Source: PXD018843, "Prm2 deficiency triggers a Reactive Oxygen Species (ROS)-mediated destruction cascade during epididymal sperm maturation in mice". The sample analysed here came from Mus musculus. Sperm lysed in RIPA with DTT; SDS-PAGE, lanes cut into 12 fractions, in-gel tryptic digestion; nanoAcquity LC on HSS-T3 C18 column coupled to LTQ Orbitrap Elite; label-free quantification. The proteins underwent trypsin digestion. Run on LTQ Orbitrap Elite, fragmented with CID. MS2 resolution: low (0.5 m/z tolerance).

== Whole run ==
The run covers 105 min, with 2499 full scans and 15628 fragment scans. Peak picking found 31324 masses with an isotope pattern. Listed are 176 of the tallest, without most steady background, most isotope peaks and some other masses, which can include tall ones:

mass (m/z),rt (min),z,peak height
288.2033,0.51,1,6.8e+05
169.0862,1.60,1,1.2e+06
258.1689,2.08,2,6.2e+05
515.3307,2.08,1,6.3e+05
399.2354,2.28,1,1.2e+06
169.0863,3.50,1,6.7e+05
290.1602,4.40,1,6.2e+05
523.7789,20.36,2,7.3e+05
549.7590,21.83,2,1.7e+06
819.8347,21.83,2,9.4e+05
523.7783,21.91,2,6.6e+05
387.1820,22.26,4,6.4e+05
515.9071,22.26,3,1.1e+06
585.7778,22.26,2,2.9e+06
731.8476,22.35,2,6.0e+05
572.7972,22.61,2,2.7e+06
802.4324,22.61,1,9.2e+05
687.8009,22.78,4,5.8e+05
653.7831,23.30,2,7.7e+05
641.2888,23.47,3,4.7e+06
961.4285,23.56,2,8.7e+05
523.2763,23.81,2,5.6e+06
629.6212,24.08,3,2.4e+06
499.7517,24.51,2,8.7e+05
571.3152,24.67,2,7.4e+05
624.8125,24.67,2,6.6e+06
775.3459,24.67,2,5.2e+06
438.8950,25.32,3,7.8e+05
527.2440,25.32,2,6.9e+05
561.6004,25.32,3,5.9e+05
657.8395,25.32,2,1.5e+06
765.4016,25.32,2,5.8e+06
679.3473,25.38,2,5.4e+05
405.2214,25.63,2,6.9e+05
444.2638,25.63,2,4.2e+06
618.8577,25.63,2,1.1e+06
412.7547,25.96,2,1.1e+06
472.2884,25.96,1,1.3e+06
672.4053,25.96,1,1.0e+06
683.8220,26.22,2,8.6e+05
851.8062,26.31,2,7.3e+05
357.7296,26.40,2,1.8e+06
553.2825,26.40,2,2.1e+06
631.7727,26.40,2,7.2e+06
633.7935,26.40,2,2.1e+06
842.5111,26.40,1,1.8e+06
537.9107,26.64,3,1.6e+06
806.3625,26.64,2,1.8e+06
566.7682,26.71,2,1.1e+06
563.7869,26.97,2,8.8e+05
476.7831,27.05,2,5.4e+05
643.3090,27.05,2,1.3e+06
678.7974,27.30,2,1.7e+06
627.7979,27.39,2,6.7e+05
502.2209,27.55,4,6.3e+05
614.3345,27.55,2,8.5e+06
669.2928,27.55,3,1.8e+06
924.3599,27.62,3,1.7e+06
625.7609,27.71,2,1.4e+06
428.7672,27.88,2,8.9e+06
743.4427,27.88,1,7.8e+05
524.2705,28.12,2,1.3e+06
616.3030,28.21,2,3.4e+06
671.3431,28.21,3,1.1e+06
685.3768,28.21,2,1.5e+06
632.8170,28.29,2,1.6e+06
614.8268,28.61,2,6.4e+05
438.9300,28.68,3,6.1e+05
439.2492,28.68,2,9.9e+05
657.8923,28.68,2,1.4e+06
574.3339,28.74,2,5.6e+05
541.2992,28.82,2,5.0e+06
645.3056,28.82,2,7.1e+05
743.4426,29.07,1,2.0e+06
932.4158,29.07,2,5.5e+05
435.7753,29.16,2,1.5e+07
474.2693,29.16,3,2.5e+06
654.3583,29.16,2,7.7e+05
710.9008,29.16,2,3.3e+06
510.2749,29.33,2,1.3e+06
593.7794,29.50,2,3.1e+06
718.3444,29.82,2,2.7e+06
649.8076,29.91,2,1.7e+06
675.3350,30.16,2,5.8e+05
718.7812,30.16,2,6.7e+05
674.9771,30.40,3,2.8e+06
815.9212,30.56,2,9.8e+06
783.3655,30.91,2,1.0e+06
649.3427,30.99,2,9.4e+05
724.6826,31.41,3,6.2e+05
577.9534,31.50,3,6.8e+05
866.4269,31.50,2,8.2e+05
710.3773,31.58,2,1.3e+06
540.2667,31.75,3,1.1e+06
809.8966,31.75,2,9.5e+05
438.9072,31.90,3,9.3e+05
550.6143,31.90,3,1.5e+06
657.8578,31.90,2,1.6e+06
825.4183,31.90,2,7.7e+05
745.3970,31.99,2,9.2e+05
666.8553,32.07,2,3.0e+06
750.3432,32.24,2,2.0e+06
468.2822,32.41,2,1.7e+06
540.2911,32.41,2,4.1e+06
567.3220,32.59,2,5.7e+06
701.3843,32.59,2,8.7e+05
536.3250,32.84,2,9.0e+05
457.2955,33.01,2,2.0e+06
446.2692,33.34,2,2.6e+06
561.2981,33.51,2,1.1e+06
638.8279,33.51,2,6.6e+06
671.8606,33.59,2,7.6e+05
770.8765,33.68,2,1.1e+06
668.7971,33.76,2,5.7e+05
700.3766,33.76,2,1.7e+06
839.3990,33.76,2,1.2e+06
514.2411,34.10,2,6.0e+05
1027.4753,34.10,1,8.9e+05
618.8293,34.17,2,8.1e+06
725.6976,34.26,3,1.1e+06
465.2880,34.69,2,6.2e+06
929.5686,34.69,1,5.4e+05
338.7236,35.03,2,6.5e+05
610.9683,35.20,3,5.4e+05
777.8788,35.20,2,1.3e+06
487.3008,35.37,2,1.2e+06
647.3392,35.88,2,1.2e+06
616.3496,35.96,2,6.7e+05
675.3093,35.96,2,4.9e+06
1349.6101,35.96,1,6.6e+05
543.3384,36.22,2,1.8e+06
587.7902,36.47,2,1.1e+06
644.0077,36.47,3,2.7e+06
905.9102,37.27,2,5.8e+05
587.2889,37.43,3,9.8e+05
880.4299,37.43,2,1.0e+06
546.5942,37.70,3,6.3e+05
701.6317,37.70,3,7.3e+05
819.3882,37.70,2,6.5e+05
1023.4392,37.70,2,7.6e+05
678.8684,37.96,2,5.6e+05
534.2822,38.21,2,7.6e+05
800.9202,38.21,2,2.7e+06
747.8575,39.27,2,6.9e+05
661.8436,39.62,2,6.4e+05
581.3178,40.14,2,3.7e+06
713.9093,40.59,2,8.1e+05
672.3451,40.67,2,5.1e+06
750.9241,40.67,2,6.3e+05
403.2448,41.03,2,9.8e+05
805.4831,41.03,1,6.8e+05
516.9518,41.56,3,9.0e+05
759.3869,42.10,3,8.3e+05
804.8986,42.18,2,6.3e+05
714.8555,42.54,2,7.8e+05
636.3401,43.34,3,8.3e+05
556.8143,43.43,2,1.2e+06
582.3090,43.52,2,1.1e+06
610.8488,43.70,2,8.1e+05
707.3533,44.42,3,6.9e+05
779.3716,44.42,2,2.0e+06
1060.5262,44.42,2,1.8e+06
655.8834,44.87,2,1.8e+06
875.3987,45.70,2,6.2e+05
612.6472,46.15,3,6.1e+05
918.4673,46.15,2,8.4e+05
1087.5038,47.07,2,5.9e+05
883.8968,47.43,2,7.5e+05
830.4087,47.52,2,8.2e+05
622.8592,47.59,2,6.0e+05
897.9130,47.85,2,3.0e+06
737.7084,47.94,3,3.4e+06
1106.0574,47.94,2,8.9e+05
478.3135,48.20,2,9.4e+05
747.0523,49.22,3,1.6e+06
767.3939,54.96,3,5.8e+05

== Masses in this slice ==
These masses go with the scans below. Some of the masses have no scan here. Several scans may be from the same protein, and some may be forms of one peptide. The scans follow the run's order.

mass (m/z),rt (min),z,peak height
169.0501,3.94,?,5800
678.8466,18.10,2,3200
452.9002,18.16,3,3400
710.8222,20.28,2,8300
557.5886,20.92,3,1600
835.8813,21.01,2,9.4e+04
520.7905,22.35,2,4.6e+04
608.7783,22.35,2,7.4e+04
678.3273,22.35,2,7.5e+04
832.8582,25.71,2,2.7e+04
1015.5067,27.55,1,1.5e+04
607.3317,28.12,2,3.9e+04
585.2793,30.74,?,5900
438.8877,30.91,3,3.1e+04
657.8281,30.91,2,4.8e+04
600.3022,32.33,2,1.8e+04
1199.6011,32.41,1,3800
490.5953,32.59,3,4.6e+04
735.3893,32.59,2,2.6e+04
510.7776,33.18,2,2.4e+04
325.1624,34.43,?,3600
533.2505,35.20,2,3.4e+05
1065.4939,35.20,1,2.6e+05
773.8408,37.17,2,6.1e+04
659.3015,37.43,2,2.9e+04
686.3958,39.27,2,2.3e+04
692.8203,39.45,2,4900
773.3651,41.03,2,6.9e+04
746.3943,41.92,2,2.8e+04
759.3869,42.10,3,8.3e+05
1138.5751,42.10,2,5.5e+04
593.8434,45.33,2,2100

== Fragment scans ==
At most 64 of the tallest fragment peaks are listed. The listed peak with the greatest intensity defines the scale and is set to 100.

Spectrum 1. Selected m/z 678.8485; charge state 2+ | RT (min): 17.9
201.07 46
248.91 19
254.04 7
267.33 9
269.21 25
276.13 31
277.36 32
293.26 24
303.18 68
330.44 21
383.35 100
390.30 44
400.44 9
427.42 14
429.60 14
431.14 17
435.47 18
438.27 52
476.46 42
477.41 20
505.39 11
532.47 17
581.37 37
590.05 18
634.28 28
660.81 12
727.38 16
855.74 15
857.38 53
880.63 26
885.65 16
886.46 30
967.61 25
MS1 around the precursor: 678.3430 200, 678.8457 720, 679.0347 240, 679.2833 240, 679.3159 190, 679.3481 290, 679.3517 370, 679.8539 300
Matched peaks: 303.18 [y3 +GAR], 390.30 [y4 +S], 727.38 [y7 +HIS], 885.65 [y9 +SA], 201.07 [b2 +SI], 330.44 [b3 +E], 880.63 [b9], 967.61 [b10 +S], 505.39 [y11-18(2+)], 383.35 [b4-18]
Possible peptides:
- SIEAASAHISSGAR (99%)
From: Glyceraldehyde-3-phosphate dehydrogenase, testis-specific (Gapdhs, Q64467)

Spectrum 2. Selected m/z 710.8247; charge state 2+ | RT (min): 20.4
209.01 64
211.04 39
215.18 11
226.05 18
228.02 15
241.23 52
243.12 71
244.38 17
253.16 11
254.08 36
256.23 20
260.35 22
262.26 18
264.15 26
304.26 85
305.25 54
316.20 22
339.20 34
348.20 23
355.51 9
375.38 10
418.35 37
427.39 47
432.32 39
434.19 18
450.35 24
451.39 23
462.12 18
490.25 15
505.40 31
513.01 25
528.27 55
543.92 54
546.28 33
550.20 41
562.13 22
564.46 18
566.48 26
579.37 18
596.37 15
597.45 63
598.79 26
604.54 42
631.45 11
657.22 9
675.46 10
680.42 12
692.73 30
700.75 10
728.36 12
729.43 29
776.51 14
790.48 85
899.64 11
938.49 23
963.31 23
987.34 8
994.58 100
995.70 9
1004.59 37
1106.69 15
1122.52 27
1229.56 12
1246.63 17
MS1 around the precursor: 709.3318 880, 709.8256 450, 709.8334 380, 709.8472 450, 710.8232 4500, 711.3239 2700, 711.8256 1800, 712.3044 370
Matched peaks: 304.26 [y2 +ER], 546.28 [y4 +EL], 675.46 [y5 +E], 790.48 [y6 +D], 994.58 [y8 +GM(+15.99)], 1122.52 [y9 +Q], 562.13 [y9(2+)], 427.39 [b4], 631.45 [b6 +GM(+15.99)], 1004.59 [b9 +DEE], 1246.63 [b11 +LE], 728.36 [b7-18], 729.43 [b7-17], 987.34 [b9-17], 1229.56 [b11-17], 995.70 [y8 iso1]
Possible peptides:
- AINQGM(+15.99)DEELER (99%)
From: Pyruvate dehydrogenase E1 component subunit beta, mitochondrial (Pdhb, Q9D051)

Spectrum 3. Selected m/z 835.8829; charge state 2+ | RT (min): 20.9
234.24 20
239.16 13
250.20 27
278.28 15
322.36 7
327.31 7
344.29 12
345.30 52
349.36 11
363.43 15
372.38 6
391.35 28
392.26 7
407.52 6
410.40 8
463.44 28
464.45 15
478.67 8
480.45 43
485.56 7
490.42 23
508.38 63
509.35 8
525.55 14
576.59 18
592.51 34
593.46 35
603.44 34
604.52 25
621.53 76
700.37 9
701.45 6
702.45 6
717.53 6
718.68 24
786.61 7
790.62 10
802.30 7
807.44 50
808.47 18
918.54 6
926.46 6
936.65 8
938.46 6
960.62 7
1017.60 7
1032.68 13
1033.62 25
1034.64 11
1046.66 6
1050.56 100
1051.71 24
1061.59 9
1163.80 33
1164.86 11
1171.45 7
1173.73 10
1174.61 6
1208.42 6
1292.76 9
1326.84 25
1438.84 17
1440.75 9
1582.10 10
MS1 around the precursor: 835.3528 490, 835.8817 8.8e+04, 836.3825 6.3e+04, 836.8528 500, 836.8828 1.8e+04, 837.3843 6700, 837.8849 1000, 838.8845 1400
Matched peaks: 234.24 [y2 +SK], 463.44 [y4 +TQ], 592.51 [y5 +E], 807.44 [y7 +NT], 936.65 [y8 +E], 1050.56 [y9 +N], 1163.80 [y10 +I], 1326.84 [y11 +Y], 1440.75 [y12 +N], 345.30 [b3 +TEN], 508.38 [b4 +Y], 621.53 [b5 +I], 1208.42 [b10], 344.29 [y3-18], 790.62 [y7-17], 918.54 [y8-18], 1032.68 [y9-18], 1033.62 [y9-17], 327.31 [b3-18], 490.42 [b4-18], 603.44 [b5-18], 717.53 [b6-18], 960.62 [b8-18], 1061.59 [b9-18], 1292.76 [b11-17], 480.45 [a4], 593.46 [a5], 509.35 [b4 iso1], 808.47 [y7 iso1], 1034.64 [y9-17 iso1], 1051.71 [y9 iso1], 1164.86 [y10 iso1]
Possible peptides:
- TENYINENTETQSK (99%)
From: Leucine rich repeat containing 37 (Lrrc37, A2A9H6)

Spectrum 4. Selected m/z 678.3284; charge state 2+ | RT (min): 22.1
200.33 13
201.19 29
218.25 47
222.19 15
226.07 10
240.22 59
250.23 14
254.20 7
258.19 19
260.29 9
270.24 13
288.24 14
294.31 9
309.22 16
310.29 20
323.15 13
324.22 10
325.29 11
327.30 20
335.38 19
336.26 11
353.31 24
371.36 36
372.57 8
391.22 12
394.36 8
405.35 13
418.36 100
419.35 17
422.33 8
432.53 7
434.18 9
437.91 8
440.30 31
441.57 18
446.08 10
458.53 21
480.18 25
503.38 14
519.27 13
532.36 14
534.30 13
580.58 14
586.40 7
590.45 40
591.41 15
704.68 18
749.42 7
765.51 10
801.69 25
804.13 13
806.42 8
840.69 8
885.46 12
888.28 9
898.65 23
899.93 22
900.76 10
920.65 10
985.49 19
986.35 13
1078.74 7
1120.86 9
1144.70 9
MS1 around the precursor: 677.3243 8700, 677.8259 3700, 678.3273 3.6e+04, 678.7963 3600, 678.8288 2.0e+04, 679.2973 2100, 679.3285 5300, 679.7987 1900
Matched peaks: 218.25 [y2 +AK], 418.36 [y4 +SL], 985.49 [y9], 258.19 [b2 +EK], 371.36 [b3 +I], 200.33 [y2-18], 201.19 [y2-17], 240.22 [b2-18], 353.31 [b3-18], 440.30 [b4-18], 806.42 [b7-17], 840.69 [b8-98], 419.35 [y4 iso1], 986.35 [y9 iso1]
Possible peptides:
- EKISPS(+79.97)TDSLAK (80%)
- EKISPST(+79.97)DSLAK (5%)
- EKIS(+79.97)PSTDSLAK (5%)
The site of the modification is ambiguous.
From: A-kinase anchor protein 4 (Akap4, Q60662)

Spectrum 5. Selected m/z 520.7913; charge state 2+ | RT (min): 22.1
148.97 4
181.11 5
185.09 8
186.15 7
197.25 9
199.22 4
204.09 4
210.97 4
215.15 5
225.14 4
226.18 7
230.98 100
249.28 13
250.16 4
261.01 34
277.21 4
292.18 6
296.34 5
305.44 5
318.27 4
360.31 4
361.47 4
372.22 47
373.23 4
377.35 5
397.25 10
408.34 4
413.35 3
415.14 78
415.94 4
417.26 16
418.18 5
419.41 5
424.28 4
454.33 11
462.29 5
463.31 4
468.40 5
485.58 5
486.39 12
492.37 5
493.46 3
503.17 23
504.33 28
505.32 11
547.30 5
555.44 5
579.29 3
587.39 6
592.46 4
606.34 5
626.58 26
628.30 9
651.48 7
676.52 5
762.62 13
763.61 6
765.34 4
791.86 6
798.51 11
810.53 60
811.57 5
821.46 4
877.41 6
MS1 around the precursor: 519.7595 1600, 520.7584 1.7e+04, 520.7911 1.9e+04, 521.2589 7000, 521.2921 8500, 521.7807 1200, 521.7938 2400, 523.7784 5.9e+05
Matched peaks: 230.98 [y2 +PD], 318.27 [y3 +S], 415.14 [y4 +P], 486.39 [y5 +A], 587.39 [y6 +T], 454.33 [b4], 555.44 [b5 +T], 626.58 [b6 +A], 810.53 [b8 +PS], 811.57 [b8 iso1]
Possible peptides:
- RVVVTAPSPD (99%)
From: Glyceraldehyde-3-phosphate dehydrogenase, testis-specific (Gapdhs, Q64467)

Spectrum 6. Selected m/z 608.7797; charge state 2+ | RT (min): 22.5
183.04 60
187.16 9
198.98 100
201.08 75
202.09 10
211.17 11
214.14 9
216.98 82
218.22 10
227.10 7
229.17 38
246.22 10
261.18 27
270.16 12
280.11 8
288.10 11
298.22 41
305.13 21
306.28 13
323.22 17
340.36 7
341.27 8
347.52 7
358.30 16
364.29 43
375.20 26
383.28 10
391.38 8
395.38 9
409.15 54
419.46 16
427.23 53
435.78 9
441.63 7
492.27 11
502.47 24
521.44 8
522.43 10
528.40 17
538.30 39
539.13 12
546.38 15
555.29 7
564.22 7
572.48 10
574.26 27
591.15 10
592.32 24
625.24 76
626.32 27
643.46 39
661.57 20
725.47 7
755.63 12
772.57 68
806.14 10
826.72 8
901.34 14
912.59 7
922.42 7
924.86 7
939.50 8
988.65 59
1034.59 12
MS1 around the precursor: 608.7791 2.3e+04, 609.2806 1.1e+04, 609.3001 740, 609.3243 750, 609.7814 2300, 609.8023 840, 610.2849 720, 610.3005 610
Matched peaks: 261.18 [y2 +NK], 375.20 [y3 +N], 538.30 [y4 +Y], 625.24 [y5 +S], 772.57 [y6 +F], 901.34 [y7 +E], 988.65 [y8 +S], 229.17 [b2 +EV], 592.32 [b5 +SEF], 358.30 [y3-17], 211.17 [b2-18], 298.22 [b3-18], 427.23 [b4-18], 574.26 [b5-18], 939.50 [b8-17], 201.08 [a2], 288.10 [a3], 564.22 [a5], 539.13 [y4 iso1], 626.32 [y5 iso1]
Possible peptides:
- EVSEFSYNNK (99%)
From: Leucine rich repeat containing 37 (Lrrc37, A2A9H6)

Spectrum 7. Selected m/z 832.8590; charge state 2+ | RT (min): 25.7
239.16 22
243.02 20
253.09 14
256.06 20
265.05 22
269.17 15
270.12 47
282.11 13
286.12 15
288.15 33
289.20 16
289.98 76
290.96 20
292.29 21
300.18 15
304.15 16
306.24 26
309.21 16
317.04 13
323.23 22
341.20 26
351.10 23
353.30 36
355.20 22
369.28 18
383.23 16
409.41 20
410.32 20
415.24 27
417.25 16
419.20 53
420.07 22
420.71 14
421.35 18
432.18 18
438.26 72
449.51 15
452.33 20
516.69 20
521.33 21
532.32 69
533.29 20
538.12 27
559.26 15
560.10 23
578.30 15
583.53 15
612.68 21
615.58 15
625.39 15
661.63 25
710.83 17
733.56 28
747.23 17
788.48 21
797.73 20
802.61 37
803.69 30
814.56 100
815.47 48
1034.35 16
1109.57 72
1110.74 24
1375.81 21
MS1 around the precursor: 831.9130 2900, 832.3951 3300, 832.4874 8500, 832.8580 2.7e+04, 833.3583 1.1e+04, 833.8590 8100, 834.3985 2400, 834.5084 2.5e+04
Matched peaks: 289.98 [y2 +RD], 419.20 [y3 +E], 532.32 [y4 +L], 1109.57 [y9], 1375.81 [b12], 1034.35 [y8-18], 410.32 [b4-18], 286.12 [a3], 533.29 [y4 iso1], 1110.74 [y9 iso1]
Possible peptides:
- EAINQGM(+15.99)DEELERD (30%)
From: Pyruvate dehydrogenase E1 component subunit beta, mitochondrial (Pdhb, Q9D051), if the peptide is right

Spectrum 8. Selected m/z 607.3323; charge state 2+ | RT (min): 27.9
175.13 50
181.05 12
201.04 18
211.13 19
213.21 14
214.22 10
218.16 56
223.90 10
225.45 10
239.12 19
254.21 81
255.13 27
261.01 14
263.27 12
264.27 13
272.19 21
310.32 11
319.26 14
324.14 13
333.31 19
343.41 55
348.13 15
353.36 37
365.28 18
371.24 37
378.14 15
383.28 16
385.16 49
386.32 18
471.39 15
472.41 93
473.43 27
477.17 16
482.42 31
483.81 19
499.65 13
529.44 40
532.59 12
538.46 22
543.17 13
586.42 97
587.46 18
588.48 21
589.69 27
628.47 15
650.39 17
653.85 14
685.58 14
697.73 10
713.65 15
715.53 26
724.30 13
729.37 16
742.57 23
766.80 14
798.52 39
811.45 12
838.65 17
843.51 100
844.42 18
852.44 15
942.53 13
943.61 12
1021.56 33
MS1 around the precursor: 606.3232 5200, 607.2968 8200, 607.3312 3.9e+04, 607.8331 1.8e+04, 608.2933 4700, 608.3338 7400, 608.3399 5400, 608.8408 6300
Matched peaks: 175.13 [y1 +R], 385.16 [y3 +PI], 472.41 [y4 +S], 529.44 [y5 +G], 586.42 [y6 +G], 715.53 [y7 +E], 843.51 [y8 +Q], 942.53 [y9 +V], 272.19 [b3 +GTL], 371.24 [b4 +V], 628.47 [b6 +QE], 685.58 [b7 +G], 742.57 [b8 +G], 254.21 [b3-18], 353.36 [b4-18], 482.42 [b5-17], 811.45 [b9-18], 1021.56 [b11-18], 471.39 [a5], 473.43 [y4 iso1], 587.46 [y6 iso1], 844.42 [y8 iso1]
Possible peptides:
- GTLVQEGGSPIR (99%)
From: Succinyl-CoA:3-ketoacid coenzyme A transferase 2A, mitochondrial (Oxct2a, Q9JJN4) (or a close relative)

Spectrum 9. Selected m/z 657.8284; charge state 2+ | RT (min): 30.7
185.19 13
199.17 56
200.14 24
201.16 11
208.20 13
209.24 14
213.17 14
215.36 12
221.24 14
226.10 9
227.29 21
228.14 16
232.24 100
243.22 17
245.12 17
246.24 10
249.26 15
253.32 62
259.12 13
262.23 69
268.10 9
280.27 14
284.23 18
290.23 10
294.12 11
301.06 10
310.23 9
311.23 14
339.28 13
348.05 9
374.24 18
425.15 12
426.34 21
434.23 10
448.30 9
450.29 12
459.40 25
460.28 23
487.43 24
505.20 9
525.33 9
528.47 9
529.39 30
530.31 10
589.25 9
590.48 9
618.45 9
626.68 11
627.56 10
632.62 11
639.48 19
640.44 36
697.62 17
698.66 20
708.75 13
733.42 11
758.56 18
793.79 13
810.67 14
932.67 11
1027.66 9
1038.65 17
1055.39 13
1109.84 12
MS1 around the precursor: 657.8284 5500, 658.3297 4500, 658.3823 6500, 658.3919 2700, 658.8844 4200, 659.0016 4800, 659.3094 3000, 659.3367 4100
Matched peaks: 426.34 [y3 +NHR], 525.33 [y4 +V], 697.62 [y6 +AT], 810.67 [y7 +L], 1038.65 [y9 +DI], 505.20 [b4], 618.45 [b5 +L], 259.12 [b2-18], 374.24 [b3-18], 249.26 [a2]
Possible peptides:
- EM(+15.99)DILATVNHR (90%)
From: Testis-specific serine/threonine-protein kinase 2 (Tssk2, O54863)

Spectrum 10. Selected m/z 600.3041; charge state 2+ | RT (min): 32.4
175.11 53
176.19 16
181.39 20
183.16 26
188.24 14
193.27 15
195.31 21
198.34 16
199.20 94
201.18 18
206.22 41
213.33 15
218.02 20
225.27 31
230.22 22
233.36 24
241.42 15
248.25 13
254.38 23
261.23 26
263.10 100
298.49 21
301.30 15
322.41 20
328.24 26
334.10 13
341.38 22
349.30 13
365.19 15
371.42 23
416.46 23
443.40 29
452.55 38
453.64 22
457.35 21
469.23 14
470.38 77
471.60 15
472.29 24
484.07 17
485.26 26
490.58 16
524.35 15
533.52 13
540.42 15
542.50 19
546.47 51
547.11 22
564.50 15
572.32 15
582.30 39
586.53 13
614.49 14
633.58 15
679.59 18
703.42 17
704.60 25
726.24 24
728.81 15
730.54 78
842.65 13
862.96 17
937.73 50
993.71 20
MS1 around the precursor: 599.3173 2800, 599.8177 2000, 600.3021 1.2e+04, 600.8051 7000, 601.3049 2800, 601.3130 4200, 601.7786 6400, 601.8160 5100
Matched peaks: 263.10 [y2 +PM(+15.99)], 334.10 [y3 +A], 546.47 [y5 +PD], 633.58 [y6 +S], 730.54 [y7 +P], 199.20 [b2 +VV], 298.49 [b3 +V], 470.38 [b5 +TA], 937.73 [b10], 181.39 [b2-18], 452.55 [b5-18], 371.42 [a4]
Possible peptides:
- VVVTAPSPDAPM(+15.99) (99%)
From: Glyceraldehyde-3-phosphate dehydrogenase, testis-specific (Gapdhs, Q64467)

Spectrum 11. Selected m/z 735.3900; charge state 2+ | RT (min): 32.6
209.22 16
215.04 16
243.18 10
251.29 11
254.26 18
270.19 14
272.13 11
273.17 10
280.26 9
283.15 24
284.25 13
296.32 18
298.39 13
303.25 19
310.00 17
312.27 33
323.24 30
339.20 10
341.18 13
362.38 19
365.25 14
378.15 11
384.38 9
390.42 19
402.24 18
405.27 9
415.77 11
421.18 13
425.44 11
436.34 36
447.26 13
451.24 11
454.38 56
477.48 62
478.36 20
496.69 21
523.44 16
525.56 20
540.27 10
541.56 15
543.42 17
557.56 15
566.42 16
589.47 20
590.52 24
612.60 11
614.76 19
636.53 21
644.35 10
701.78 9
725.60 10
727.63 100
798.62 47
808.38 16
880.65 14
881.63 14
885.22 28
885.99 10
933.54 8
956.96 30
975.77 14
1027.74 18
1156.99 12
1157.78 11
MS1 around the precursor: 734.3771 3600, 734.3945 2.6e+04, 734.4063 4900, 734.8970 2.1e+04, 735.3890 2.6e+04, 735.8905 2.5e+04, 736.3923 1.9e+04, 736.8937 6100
Relative to scan 1, this peptide measures about 113.08 Da heavier. The peaks in common include that scan's y3, y4 and y7.
Matched peaks: 303.25 [y3 +GAR], 390.42 [y4 +S], 477.48 [y5 +S], 590.52 [y6 +I], 727.63 [y7 +H], 798.62 [y8 +A], 1027.74 [y11 +AAS], 880.65 [b9], 296.32 [b3-18], 425.44 [b4-18], 725.60 [b8-18], 975.77 [b10-18], 557.56 [a6], 478.36 [y5 iso1]
Possible peptides:
- LSIEAASAHISSGAR (99%)
From: Glyceraldehyde-3-phosphate dehydrogenase, testis-specific (Gapdhs, Q64467)

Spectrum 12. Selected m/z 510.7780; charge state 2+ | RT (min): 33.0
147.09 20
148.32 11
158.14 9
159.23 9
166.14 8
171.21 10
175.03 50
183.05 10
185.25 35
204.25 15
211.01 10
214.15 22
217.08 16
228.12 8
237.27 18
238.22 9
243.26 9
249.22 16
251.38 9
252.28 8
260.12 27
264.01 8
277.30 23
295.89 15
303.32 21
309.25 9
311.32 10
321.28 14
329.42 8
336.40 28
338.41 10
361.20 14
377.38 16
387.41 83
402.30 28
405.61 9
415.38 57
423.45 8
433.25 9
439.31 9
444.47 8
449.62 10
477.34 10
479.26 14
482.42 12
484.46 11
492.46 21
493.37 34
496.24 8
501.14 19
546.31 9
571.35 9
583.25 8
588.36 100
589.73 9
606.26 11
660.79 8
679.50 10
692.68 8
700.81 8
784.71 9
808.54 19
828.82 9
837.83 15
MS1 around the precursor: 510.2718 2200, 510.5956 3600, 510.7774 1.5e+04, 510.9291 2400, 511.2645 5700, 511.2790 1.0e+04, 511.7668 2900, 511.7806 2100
Matched peaks: 175.03 [y1 +R], 303.32 [y2 +Q], 402.30 [y3 +V], 251.38 [y4(2+) +V], 588.36 [y5 +S], 277.30 [b2 +EF], 433.25 [b4 +GV], 158.14 [y1-17], 415.38 [b4-18], 249.22 [a2]
Possible peptides:
- EFGVSVVQR (99%)
From: Actin-related protein T2 (Actrt2, Q9D9L5)

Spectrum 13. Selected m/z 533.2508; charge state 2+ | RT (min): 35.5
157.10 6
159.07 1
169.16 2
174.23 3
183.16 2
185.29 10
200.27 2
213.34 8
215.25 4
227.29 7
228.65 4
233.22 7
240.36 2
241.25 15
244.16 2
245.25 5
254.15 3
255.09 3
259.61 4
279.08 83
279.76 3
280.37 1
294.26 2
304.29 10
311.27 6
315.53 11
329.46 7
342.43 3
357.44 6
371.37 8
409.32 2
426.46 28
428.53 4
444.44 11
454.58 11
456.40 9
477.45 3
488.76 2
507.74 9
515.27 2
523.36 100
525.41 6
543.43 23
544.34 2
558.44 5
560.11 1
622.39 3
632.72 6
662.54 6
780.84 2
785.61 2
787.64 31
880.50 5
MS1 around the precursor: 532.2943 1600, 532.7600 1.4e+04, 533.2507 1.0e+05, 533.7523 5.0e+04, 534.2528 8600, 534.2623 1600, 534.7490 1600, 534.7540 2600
Matched peaks: 279.08 [y2 +PY], 426.46 [y3 +M(+15.99)], 523.36 [y4 +P], 329.46 [b4], 444.44 [b5 +D], 543.43 [b6 +V], 787.64 [b8 +PM(+15.99)], 240.36 [b3-18], 311.27 [b4-18], 525.41 [b6-18], 544.34 [b6 iso1]
Possible peptides:
- VTGADVPM(+15.99)PY (99%)
From: Pyruvate dehydrogenase E1 component subunit beta, mitochondrial (Pdhb, Q9D051)

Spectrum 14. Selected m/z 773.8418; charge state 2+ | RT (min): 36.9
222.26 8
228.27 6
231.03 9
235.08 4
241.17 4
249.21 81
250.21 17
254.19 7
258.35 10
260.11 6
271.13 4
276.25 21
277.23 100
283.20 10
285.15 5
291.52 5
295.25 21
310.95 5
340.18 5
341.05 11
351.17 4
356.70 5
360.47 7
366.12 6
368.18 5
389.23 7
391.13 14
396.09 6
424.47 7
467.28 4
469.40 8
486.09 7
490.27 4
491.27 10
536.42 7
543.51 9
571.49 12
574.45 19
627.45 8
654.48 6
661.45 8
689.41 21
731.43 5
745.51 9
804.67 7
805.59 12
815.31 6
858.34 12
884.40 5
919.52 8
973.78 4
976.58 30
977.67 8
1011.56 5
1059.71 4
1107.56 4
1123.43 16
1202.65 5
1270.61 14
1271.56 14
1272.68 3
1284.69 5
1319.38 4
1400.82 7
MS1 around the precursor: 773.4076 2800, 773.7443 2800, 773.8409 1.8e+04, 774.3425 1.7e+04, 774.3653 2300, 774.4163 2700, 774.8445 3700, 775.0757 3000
Matched peaks: 276.25 [y2 +EK], 389.23 [y3 +L], 574.45 [y5 +GQ], 689.41 [y6 +D], 919.52 [y8 +DD], 976.58 [y9 +G], 1123.43 [y10 +M(+15.99)], 1270.61 [y11 +F], 277.23 [b2 +LY], 571.49 [b4 +FM(+15.99)], 858.34 [b7 +GDD], 1271.56 [b11], 249.21 [a2], 977.67 [y9 iso1], 1272.68 [b11 iso1]
Possible peptides:
- LYFM(+15.99)GDDDGQLEK (99%)
From: A-kinase anchor protein 4 (Akap4, Q60662)

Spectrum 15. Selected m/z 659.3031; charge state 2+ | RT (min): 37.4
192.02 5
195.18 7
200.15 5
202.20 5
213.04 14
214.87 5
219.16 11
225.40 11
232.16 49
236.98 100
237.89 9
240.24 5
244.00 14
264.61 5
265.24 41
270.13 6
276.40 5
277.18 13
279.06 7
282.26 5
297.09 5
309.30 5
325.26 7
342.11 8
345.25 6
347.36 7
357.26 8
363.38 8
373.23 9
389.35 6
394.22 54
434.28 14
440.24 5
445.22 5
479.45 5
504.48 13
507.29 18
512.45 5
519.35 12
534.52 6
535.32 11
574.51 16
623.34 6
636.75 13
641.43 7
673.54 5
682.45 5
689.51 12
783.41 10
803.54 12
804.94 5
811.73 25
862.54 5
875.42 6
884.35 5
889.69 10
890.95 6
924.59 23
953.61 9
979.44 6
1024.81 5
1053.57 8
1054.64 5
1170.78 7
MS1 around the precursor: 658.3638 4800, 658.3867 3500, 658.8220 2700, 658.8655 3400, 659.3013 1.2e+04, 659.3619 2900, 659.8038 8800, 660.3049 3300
Matched peaks: 232.16 [y2 +GR], 347.36 [y3 +D], 434.28 [y4 +S], 535.32 [y5 +T], 924.59 [y8 +IFE], 1053.57 [y9 +E], 265.24 [b2 +TY], 394.22 [b3 +E], 507.29 [b4 +I], 783.41 [b6 +FE], 884.35 [b7 +T], 953.61 [b8-18], 479.45 [a4], 1054.64 [y9 iso1]
Possible peptides:
- TYEIFETSDGR (99%)
From: Testis-specific serine/threonine-protein kinase 2 (Tssk2, O54863)

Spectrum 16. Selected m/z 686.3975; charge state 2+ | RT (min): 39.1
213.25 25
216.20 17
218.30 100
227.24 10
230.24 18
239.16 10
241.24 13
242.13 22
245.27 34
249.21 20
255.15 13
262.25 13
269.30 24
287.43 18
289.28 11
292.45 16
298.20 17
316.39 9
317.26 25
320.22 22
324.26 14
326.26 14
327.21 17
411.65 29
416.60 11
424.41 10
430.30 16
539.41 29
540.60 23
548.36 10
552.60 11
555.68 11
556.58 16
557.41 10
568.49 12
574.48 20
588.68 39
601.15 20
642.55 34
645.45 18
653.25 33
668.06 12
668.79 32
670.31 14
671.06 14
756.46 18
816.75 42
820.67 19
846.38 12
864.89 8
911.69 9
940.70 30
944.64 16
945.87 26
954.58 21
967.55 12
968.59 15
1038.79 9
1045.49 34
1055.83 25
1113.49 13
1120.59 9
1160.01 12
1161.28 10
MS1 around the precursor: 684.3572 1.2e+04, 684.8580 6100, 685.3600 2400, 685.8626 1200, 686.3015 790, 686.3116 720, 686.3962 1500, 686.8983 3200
Matched peaks: 218.30 [y2 +AK], 317.26 [y3 +V], 816.75 [y8], 944.64 [y9 +Q], 1045.49 [y10 +T], 213.25 [b2 +LV], 327.21 [b3 +N], 556.58 [b5 +TQ], 968.59 [b9], 1055.83 [b10 +S], 539.41 [b5-17]
Possible peptides:
- LVNTQGELLSVAK (98%)
From: Uncharacterized protein C6orf163 homolog (Gm136, Q3V037)

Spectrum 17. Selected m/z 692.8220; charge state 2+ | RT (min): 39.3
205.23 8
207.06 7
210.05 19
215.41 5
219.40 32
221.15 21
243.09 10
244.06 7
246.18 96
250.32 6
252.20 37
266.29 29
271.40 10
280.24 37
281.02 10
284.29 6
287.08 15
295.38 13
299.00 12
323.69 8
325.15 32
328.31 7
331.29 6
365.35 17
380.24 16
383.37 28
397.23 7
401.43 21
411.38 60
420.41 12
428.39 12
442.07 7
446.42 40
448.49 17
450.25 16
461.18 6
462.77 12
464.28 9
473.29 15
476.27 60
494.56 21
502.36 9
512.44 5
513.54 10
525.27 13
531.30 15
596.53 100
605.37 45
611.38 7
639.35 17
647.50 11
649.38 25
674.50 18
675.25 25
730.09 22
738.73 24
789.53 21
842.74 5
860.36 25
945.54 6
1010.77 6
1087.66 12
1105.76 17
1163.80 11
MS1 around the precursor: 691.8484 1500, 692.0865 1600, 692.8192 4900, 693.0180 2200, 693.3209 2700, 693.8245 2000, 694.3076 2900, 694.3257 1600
Matched peaks: 246.18 [y2 +AR], 446.42 [y4 +AE], 789.53 [y7 +VED], 860.36 [y8 +A], 397.23 [b4], 525.27 [b5 +Q], 596.53 [b6 +A], 1010.77 [b10], 428.39 [y4-18], 380.24 [b4-17]
Possible peptides:
- (-17.03)-QAVDQAVEDAEAR (98%)
From: Uncharacterized protein C6orf163 homolog (Gm136, Q3V037)

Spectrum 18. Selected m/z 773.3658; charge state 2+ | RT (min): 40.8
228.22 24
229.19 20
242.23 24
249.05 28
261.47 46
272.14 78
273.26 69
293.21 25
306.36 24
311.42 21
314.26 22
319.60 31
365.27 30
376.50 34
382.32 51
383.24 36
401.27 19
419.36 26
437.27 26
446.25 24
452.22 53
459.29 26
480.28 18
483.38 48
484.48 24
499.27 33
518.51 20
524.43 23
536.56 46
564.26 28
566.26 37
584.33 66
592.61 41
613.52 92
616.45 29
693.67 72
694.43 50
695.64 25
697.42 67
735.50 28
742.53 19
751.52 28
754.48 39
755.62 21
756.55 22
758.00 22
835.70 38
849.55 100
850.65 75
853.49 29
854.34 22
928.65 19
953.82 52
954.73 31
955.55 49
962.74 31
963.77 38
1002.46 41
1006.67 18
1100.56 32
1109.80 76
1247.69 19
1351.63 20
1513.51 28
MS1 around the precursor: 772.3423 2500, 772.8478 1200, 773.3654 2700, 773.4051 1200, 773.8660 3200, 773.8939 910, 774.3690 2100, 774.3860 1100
Matched peaks: 437.27 [y4], 584.33 [y5 +M(+15.99)], 697.42 [y6 +L], 853.49 [y8 +GV], 228.22 [b2 +NL], 365.27 [b3 +H], 592.61 [b5 +NI], 693.67 [b6 +T], 849.55 [b8 +GV], 962.74 [b9 +L], 1109.80 [b10 +M(+15.99)], 419.36 [y4-18]
Possible peptides:
- NLHNITGVLM(+15.99)TDSD (99%)
From: A-kinase anchor protein 4 (Akap4, Q60662)

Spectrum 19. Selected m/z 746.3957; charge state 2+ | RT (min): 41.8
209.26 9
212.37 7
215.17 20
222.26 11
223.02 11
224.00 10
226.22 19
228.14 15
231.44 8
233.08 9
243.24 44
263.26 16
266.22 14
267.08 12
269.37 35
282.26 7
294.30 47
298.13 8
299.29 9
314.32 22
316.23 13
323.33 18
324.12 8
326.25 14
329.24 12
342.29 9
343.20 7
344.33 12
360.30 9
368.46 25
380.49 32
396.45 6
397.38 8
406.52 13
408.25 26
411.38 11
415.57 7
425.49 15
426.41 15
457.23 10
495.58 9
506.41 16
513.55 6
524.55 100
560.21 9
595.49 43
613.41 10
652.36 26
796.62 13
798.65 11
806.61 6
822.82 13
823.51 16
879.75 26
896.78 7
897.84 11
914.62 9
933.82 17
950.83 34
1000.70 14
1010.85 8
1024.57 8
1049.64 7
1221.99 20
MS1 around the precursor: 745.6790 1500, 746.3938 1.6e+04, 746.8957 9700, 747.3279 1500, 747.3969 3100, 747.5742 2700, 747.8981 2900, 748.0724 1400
Matched peaks: 294.30 [y2 +FK], 595.49 [y5 +TEA], 822.82 [y7 +QV], 950.83 [y8 +Q], 1049.64 [y9 +V], 1221.99 [y11 +AT], 342.29 [b5], 798.65 [b9], 897.84 [b10 +V], 425.49 [b6-18], 524.55 [b7-18], 879.75 [b10-18], 243.24 [a4], 314.32 [a5], 415.57 [a6]
Possible peptides:
- VGGGATVQQVTEAFK (99%)
From: Succinate--CoA ligase [ADP-forming] subunit beta, mitochondrial (Sucla2, Q9Z2I9)

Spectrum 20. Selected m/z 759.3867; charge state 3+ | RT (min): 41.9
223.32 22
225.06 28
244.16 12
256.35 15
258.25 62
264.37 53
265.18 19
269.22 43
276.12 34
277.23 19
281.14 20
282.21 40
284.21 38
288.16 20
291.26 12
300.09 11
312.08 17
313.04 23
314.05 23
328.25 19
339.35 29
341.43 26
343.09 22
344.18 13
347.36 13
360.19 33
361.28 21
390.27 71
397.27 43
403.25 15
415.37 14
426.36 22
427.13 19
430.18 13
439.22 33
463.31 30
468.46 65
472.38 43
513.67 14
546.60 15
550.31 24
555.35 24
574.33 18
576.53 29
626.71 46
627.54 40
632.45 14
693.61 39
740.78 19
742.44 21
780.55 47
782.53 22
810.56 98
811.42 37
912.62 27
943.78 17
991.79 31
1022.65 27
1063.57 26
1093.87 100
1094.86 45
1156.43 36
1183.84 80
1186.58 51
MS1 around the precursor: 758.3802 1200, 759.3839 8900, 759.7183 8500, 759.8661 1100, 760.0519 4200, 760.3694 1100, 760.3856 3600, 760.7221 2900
Matched peaks: 276.12 [y2 +EK], 390.27 [y3 +N], 546.60 [y5 +GV], 693.61 [y6 +M(+15.99)], 347.36 [y6(2+)], 1183.84 [y10], 256.35 [b2 +RV], 626.71 [b6], 810.56 [b8 +PS], 1022.65 [b10 +PD], 1093.87 [b11 +A], 811.42 [b8 iso1], 1094.86 [b11 iso1]
Possible peptides:
- RVVVTAPSPDAPM(+15.99)FVM(+15.99)GVNEK (99%)
From: Glyceraldehyde-3-phosphate dehydrogenase, testis-specific (Gapdhs, Q64467)

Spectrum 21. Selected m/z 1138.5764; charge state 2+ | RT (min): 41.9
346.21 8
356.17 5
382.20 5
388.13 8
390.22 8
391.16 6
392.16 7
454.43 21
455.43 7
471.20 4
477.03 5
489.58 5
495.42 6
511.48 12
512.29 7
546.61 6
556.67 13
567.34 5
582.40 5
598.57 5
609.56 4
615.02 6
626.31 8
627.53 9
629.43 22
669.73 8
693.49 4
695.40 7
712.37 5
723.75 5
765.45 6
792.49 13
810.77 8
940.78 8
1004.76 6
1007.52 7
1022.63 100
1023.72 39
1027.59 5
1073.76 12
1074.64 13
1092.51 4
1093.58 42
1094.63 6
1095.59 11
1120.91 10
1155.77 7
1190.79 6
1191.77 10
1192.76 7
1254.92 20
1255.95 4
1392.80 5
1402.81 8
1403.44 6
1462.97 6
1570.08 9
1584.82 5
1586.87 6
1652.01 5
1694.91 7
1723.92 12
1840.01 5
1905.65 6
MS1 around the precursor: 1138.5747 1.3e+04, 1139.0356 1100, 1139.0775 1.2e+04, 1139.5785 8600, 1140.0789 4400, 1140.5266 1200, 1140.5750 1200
The same neutral mass as scan 20, in a different charge state and at about the same time. Shared peaks include that scan's b6, b8, b10, b11, y3, y5 and y6.
Matched peaks: 390.22 [y3 +NEK], 489.58 [y4 +V], 546.61 [y5 +G], 693.49 [y6 +M(+15.99)], 1254.92 [y11], 454.43 [b4], 626.31 [b6 +TA], 723.75 [b7 +P], 810.77 [b8 +S], 1022.63 [b10 +PD], 1093.58 [b11 +A], 1190.79 [b12 +P], 471.20 [y4-18], 609.56 [b6-17], 1004.76 [b10-18], 598.57 [a6], 695.40 [a7], 792.49 [y7 or b8-18], 455.43 [b4 iso1], 1023.72 [b10 iso1], 1094.63 [b11 iso1], 1255.95 [y11 iso1]
Possible peptides:
- RVVVTAPSPDAPM(+15.99)FVM(+15.99)GVNEK (99%)
From: Glyceraldehyde-3-phosphate dehydrogenase, testis-specific (Gapdhs, Q64467)

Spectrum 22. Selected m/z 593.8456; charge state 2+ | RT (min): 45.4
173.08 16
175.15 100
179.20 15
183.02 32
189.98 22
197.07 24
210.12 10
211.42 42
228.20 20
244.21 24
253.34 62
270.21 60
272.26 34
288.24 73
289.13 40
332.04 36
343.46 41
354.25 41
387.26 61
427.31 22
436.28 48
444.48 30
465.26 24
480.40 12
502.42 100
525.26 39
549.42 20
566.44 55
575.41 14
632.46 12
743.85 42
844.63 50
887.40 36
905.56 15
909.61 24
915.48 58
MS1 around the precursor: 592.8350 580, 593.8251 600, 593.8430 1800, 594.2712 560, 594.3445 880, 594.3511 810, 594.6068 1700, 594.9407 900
Matched peaks: 175.15 [y1 +R], 288.24 [y2 +L], 502.42 [y4 +TL], 743.85 [y6 +LQ], 844.63 [y7 +T], 915.48 [y8 +A], 272.26 [b3 +AAE], 343.46 [b4 +A], 444.48 [b5 +T], 270.21 [y2-18], 549.42 [y10-18(2+)], 244.21 [a3]
Possible peptides:
- AAEATLQTLLR (99%)
From: Maestro heat-like repeat-containing protein family member 2B (Mroh2b, Q7M6Y6)

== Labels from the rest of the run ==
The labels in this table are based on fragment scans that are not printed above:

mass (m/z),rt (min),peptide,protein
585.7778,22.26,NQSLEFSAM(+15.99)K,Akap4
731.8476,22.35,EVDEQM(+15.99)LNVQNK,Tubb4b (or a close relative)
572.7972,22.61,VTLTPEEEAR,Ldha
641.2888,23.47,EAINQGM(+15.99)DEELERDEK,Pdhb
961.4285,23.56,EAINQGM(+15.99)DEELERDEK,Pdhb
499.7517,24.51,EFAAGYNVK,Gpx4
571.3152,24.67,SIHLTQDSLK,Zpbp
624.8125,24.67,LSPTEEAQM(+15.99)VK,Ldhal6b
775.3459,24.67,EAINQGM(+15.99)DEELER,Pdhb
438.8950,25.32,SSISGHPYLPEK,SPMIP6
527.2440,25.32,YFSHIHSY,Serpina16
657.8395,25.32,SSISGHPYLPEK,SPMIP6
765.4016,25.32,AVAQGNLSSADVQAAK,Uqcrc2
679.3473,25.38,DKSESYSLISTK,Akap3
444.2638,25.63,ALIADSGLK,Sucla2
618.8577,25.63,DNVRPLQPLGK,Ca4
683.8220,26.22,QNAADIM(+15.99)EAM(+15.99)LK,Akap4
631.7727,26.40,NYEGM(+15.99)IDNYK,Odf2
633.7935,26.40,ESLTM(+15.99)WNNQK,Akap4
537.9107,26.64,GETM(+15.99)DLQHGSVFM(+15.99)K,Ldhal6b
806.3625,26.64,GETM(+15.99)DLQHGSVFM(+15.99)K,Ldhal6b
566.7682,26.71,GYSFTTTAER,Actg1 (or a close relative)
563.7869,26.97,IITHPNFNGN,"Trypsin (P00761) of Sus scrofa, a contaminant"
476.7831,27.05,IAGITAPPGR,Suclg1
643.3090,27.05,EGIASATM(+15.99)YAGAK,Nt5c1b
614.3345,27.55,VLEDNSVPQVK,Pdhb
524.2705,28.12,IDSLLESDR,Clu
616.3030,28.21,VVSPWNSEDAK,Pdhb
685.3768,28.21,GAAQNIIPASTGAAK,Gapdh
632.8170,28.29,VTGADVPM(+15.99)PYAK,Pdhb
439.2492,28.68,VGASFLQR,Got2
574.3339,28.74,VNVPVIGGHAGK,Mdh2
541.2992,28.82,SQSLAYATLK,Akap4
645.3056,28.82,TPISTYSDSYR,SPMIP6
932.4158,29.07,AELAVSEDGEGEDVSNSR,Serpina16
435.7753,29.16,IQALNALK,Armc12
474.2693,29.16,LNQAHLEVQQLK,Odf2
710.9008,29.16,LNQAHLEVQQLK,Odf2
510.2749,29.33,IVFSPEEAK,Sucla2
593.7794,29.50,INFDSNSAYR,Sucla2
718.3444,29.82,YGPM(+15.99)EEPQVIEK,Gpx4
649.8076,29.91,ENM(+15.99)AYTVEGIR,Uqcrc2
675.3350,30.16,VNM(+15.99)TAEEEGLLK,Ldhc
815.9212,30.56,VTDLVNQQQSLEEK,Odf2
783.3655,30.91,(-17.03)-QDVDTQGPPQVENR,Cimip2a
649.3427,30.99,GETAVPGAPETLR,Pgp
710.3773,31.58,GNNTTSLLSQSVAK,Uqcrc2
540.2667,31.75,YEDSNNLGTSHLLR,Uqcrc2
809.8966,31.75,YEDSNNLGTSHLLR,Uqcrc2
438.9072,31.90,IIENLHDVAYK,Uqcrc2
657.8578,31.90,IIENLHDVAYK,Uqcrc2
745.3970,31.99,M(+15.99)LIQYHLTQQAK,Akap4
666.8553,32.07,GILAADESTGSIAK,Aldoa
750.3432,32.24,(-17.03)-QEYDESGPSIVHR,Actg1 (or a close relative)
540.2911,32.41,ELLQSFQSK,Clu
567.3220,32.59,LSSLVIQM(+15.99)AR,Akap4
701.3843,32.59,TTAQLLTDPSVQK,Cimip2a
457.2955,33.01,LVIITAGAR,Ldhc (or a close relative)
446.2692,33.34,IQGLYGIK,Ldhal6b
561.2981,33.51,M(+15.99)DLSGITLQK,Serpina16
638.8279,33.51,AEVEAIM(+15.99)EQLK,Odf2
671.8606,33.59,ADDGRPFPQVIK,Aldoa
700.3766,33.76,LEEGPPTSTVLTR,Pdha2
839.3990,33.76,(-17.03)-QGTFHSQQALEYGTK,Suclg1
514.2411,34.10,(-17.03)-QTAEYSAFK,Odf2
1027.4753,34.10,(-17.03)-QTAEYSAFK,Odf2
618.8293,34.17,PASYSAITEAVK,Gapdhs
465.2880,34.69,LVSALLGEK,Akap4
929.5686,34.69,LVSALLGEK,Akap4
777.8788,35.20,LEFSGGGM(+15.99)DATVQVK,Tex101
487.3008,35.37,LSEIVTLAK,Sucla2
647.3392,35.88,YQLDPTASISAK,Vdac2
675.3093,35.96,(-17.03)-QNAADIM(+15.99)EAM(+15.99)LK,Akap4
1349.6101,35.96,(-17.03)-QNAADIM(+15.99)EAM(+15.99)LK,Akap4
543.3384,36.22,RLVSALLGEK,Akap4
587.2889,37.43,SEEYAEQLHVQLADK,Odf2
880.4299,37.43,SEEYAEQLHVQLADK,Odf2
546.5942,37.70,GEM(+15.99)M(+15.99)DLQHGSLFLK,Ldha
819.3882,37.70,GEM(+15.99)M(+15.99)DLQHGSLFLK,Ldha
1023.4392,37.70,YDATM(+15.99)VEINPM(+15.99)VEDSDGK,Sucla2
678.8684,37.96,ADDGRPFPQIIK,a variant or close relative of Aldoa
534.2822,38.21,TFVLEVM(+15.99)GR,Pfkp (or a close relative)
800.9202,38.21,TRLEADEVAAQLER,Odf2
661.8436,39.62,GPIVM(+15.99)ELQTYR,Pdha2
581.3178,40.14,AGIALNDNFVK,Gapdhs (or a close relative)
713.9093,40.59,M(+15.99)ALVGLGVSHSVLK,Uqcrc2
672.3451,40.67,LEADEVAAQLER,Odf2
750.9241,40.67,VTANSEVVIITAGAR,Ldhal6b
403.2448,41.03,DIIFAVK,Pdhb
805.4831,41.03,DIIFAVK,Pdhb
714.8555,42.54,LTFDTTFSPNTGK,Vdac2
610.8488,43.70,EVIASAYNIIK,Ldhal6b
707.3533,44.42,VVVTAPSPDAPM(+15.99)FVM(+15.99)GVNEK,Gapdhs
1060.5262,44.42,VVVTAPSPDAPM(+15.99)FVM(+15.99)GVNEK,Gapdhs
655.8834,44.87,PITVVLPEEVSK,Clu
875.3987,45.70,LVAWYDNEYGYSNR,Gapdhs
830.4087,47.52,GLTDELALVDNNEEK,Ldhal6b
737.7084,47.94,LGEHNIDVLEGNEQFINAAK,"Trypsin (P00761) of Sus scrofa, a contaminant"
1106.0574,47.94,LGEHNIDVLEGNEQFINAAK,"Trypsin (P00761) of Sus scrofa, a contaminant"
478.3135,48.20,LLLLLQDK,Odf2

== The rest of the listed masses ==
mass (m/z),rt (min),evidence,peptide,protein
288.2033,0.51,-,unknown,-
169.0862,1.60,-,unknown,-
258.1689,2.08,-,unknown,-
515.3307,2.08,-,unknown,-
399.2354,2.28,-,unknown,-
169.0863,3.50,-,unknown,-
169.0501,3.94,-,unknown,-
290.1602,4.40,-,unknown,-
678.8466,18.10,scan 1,SIEAASAHISSGAR,Gapdhs
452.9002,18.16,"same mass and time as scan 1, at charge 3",SIEAASAHISSGAR,Gapdhs
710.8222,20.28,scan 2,AINQGM(+15.99)DEELER,Pdhb
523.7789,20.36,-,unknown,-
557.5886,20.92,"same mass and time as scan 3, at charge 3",TENYINENTETQSK,Lrrc37
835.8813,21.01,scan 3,TENYINENTETQSK,Lrrc37
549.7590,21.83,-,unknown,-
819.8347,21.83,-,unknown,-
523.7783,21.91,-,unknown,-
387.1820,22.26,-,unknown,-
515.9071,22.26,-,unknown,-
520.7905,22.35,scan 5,RVVVTAPSPD,Gapdhs
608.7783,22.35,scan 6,EVSEFSYNNK,Lrrc37
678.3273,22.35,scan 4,EKISPS(+79.97)TDSLAK (site uncertain),Akap4
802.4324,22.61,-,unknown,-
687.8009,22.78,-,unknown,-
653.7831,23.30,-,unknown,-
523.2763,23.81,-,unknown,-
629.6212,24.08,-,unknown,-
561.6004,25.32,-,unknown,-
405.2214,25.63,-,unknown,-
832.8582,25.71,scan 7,EAINQGM(+15.99)DEELERD (only a guess),"Pdhb, if the peptide is right"
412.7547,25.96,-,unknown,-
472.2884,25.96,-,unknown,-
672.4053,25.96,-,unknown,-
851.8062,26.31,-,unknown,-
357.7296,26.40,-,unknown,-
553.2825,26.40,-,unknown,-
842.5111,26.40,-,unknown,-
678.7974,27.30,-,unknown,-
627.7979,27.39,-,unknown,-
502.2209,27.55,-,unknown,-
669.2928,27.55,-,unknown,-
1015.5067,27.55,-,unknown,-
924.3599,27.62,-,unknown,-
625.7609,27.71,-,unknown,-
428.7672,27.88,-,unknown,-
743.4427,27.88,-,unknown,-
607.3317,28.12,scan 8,GTLVQEGGSPIR,Oxct2a (or a close relative)
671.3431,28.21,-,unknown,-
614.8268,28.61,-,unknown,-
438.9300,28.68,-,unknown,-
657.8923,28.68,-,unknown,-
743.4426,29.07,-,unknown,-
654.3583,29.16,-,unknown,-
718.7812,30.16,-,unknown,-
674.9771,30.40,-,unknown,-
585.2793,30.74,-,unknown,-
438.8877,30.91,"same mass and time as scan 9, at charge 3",EM(+15.99)DILATVNHR,Tssk2
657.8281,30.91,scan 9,EM(+15.99)DILATVNHR,Tssk2
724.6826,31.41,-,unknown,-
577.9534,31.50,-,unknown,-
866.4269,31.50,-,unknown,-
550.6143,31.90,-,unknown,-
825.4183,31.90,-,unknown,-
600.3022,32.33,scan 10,VVVTAPSPDAPM(+15.99),Gapdhs
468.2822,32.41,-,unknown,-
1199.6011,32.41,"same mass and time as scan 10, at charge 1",VVVTAPSPDAPM(+15.99),Gapdhs
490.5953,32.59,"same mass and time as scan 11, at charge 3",LSIEAASAHISSGAR,Gapdhs
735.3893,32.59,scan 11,LSIEAASAHISSGAR,Gapdhs
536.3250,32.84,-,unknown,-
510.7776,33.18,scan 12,EFGVSVVQR,Actrt2
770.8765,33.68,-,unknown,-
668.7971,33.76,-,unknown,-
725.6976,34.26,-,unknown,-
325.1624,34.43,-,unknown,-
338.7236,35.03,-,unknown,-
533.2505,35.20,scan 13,VTGADVPM(+15.99)PY,Pdhb
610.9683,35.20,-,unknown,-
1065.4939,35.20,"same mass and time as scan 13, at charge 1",VTGADVPM(+15.99)PY,Pdhb
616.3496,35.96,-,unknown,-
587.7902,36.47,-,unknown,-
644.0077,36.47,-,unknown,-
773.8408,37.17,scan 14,LYFM(+15.99)GDDDGQLEK,Akap4
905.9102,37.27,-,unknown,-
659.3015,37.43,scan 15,TYEIFETSDGR,Tssk2
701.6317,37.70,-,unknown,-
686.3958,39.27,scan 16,LVNTQGELLSVAK,Gm136
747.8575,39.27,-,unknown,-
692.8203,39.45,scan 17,(-17.03)-QAVDQAVEDAEAR,Gm136
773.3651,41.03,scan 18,NLHNITGVLM(+15.99)TDSD,Akap4
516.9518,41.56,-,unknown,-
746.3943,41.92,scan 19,VGGGATVQQVTEAFK,Sucla2
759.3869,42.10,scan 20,RVVVTAPSPDAPM(+15.99)FVM(+15.99)GVNEK,Gapdhs
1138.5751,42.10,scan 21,RVVVTAPSPDAPM(+15.99)FVM(+15.99)GVNEK,Gapdhs
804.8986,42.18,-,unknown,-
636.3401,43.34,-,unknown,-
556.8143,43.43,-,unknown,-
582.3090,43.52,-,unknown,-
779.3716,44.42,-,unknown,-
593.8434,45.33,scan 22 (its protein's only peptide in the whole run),AAEATLQTLLR,Mroh2b (rests on one peptide)
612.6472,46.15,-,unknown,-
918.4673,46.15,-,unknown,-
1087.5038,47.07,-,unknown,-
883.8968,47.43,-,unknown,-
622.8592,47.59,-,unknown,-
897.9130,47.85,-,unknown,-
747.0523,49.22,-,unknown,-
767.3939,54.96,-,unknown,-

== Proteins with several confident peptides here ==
- Scans 1, 5, 10, 11, 20 and 21: 5 peptides of Glyceraldehyde-3-phosphate dehydrogenase, testis-specific (Gapdhs, Q64467). These scans cover residues 206-241 of its 440 residues.
- Scans 2 and 13: 2 peptides of Pyruvate dehydrogenase E1 component subunit beta, mitochondrial (Pdhb, Q9D051). These scans cover residues 38-49 and 325-334 of its 359 residues. Scan 7 may belong here too.
- Scans 3 and 6: 2 peptides of Leucine rich repeat containing 37 (Lrrc37, A2A9H6). These scans cover residues 3504-3517 and 3529-3538 of its 3643 residues.
- Scans 4, 14 and 18: 3 peptides of A-kinase anchor protein 4 (Akap4, Q60662). These scans cover residues 388-401, 533-544 and 786-798 of its 849 residues.
- Scans 9 and 15: 2 peptides of Testis-specific serine/threonine-protein kinase 2 (Tssk2, O54863). These scans cover residues 60-70 and 75-85 of its 358 residues.
- Scans 16 and 17: 2 peptides of Uncharacterized protein C6orf163 homolog (Gm136, Q3V037). These scans cover residues 88-100 and 254-266 of its 328 residues.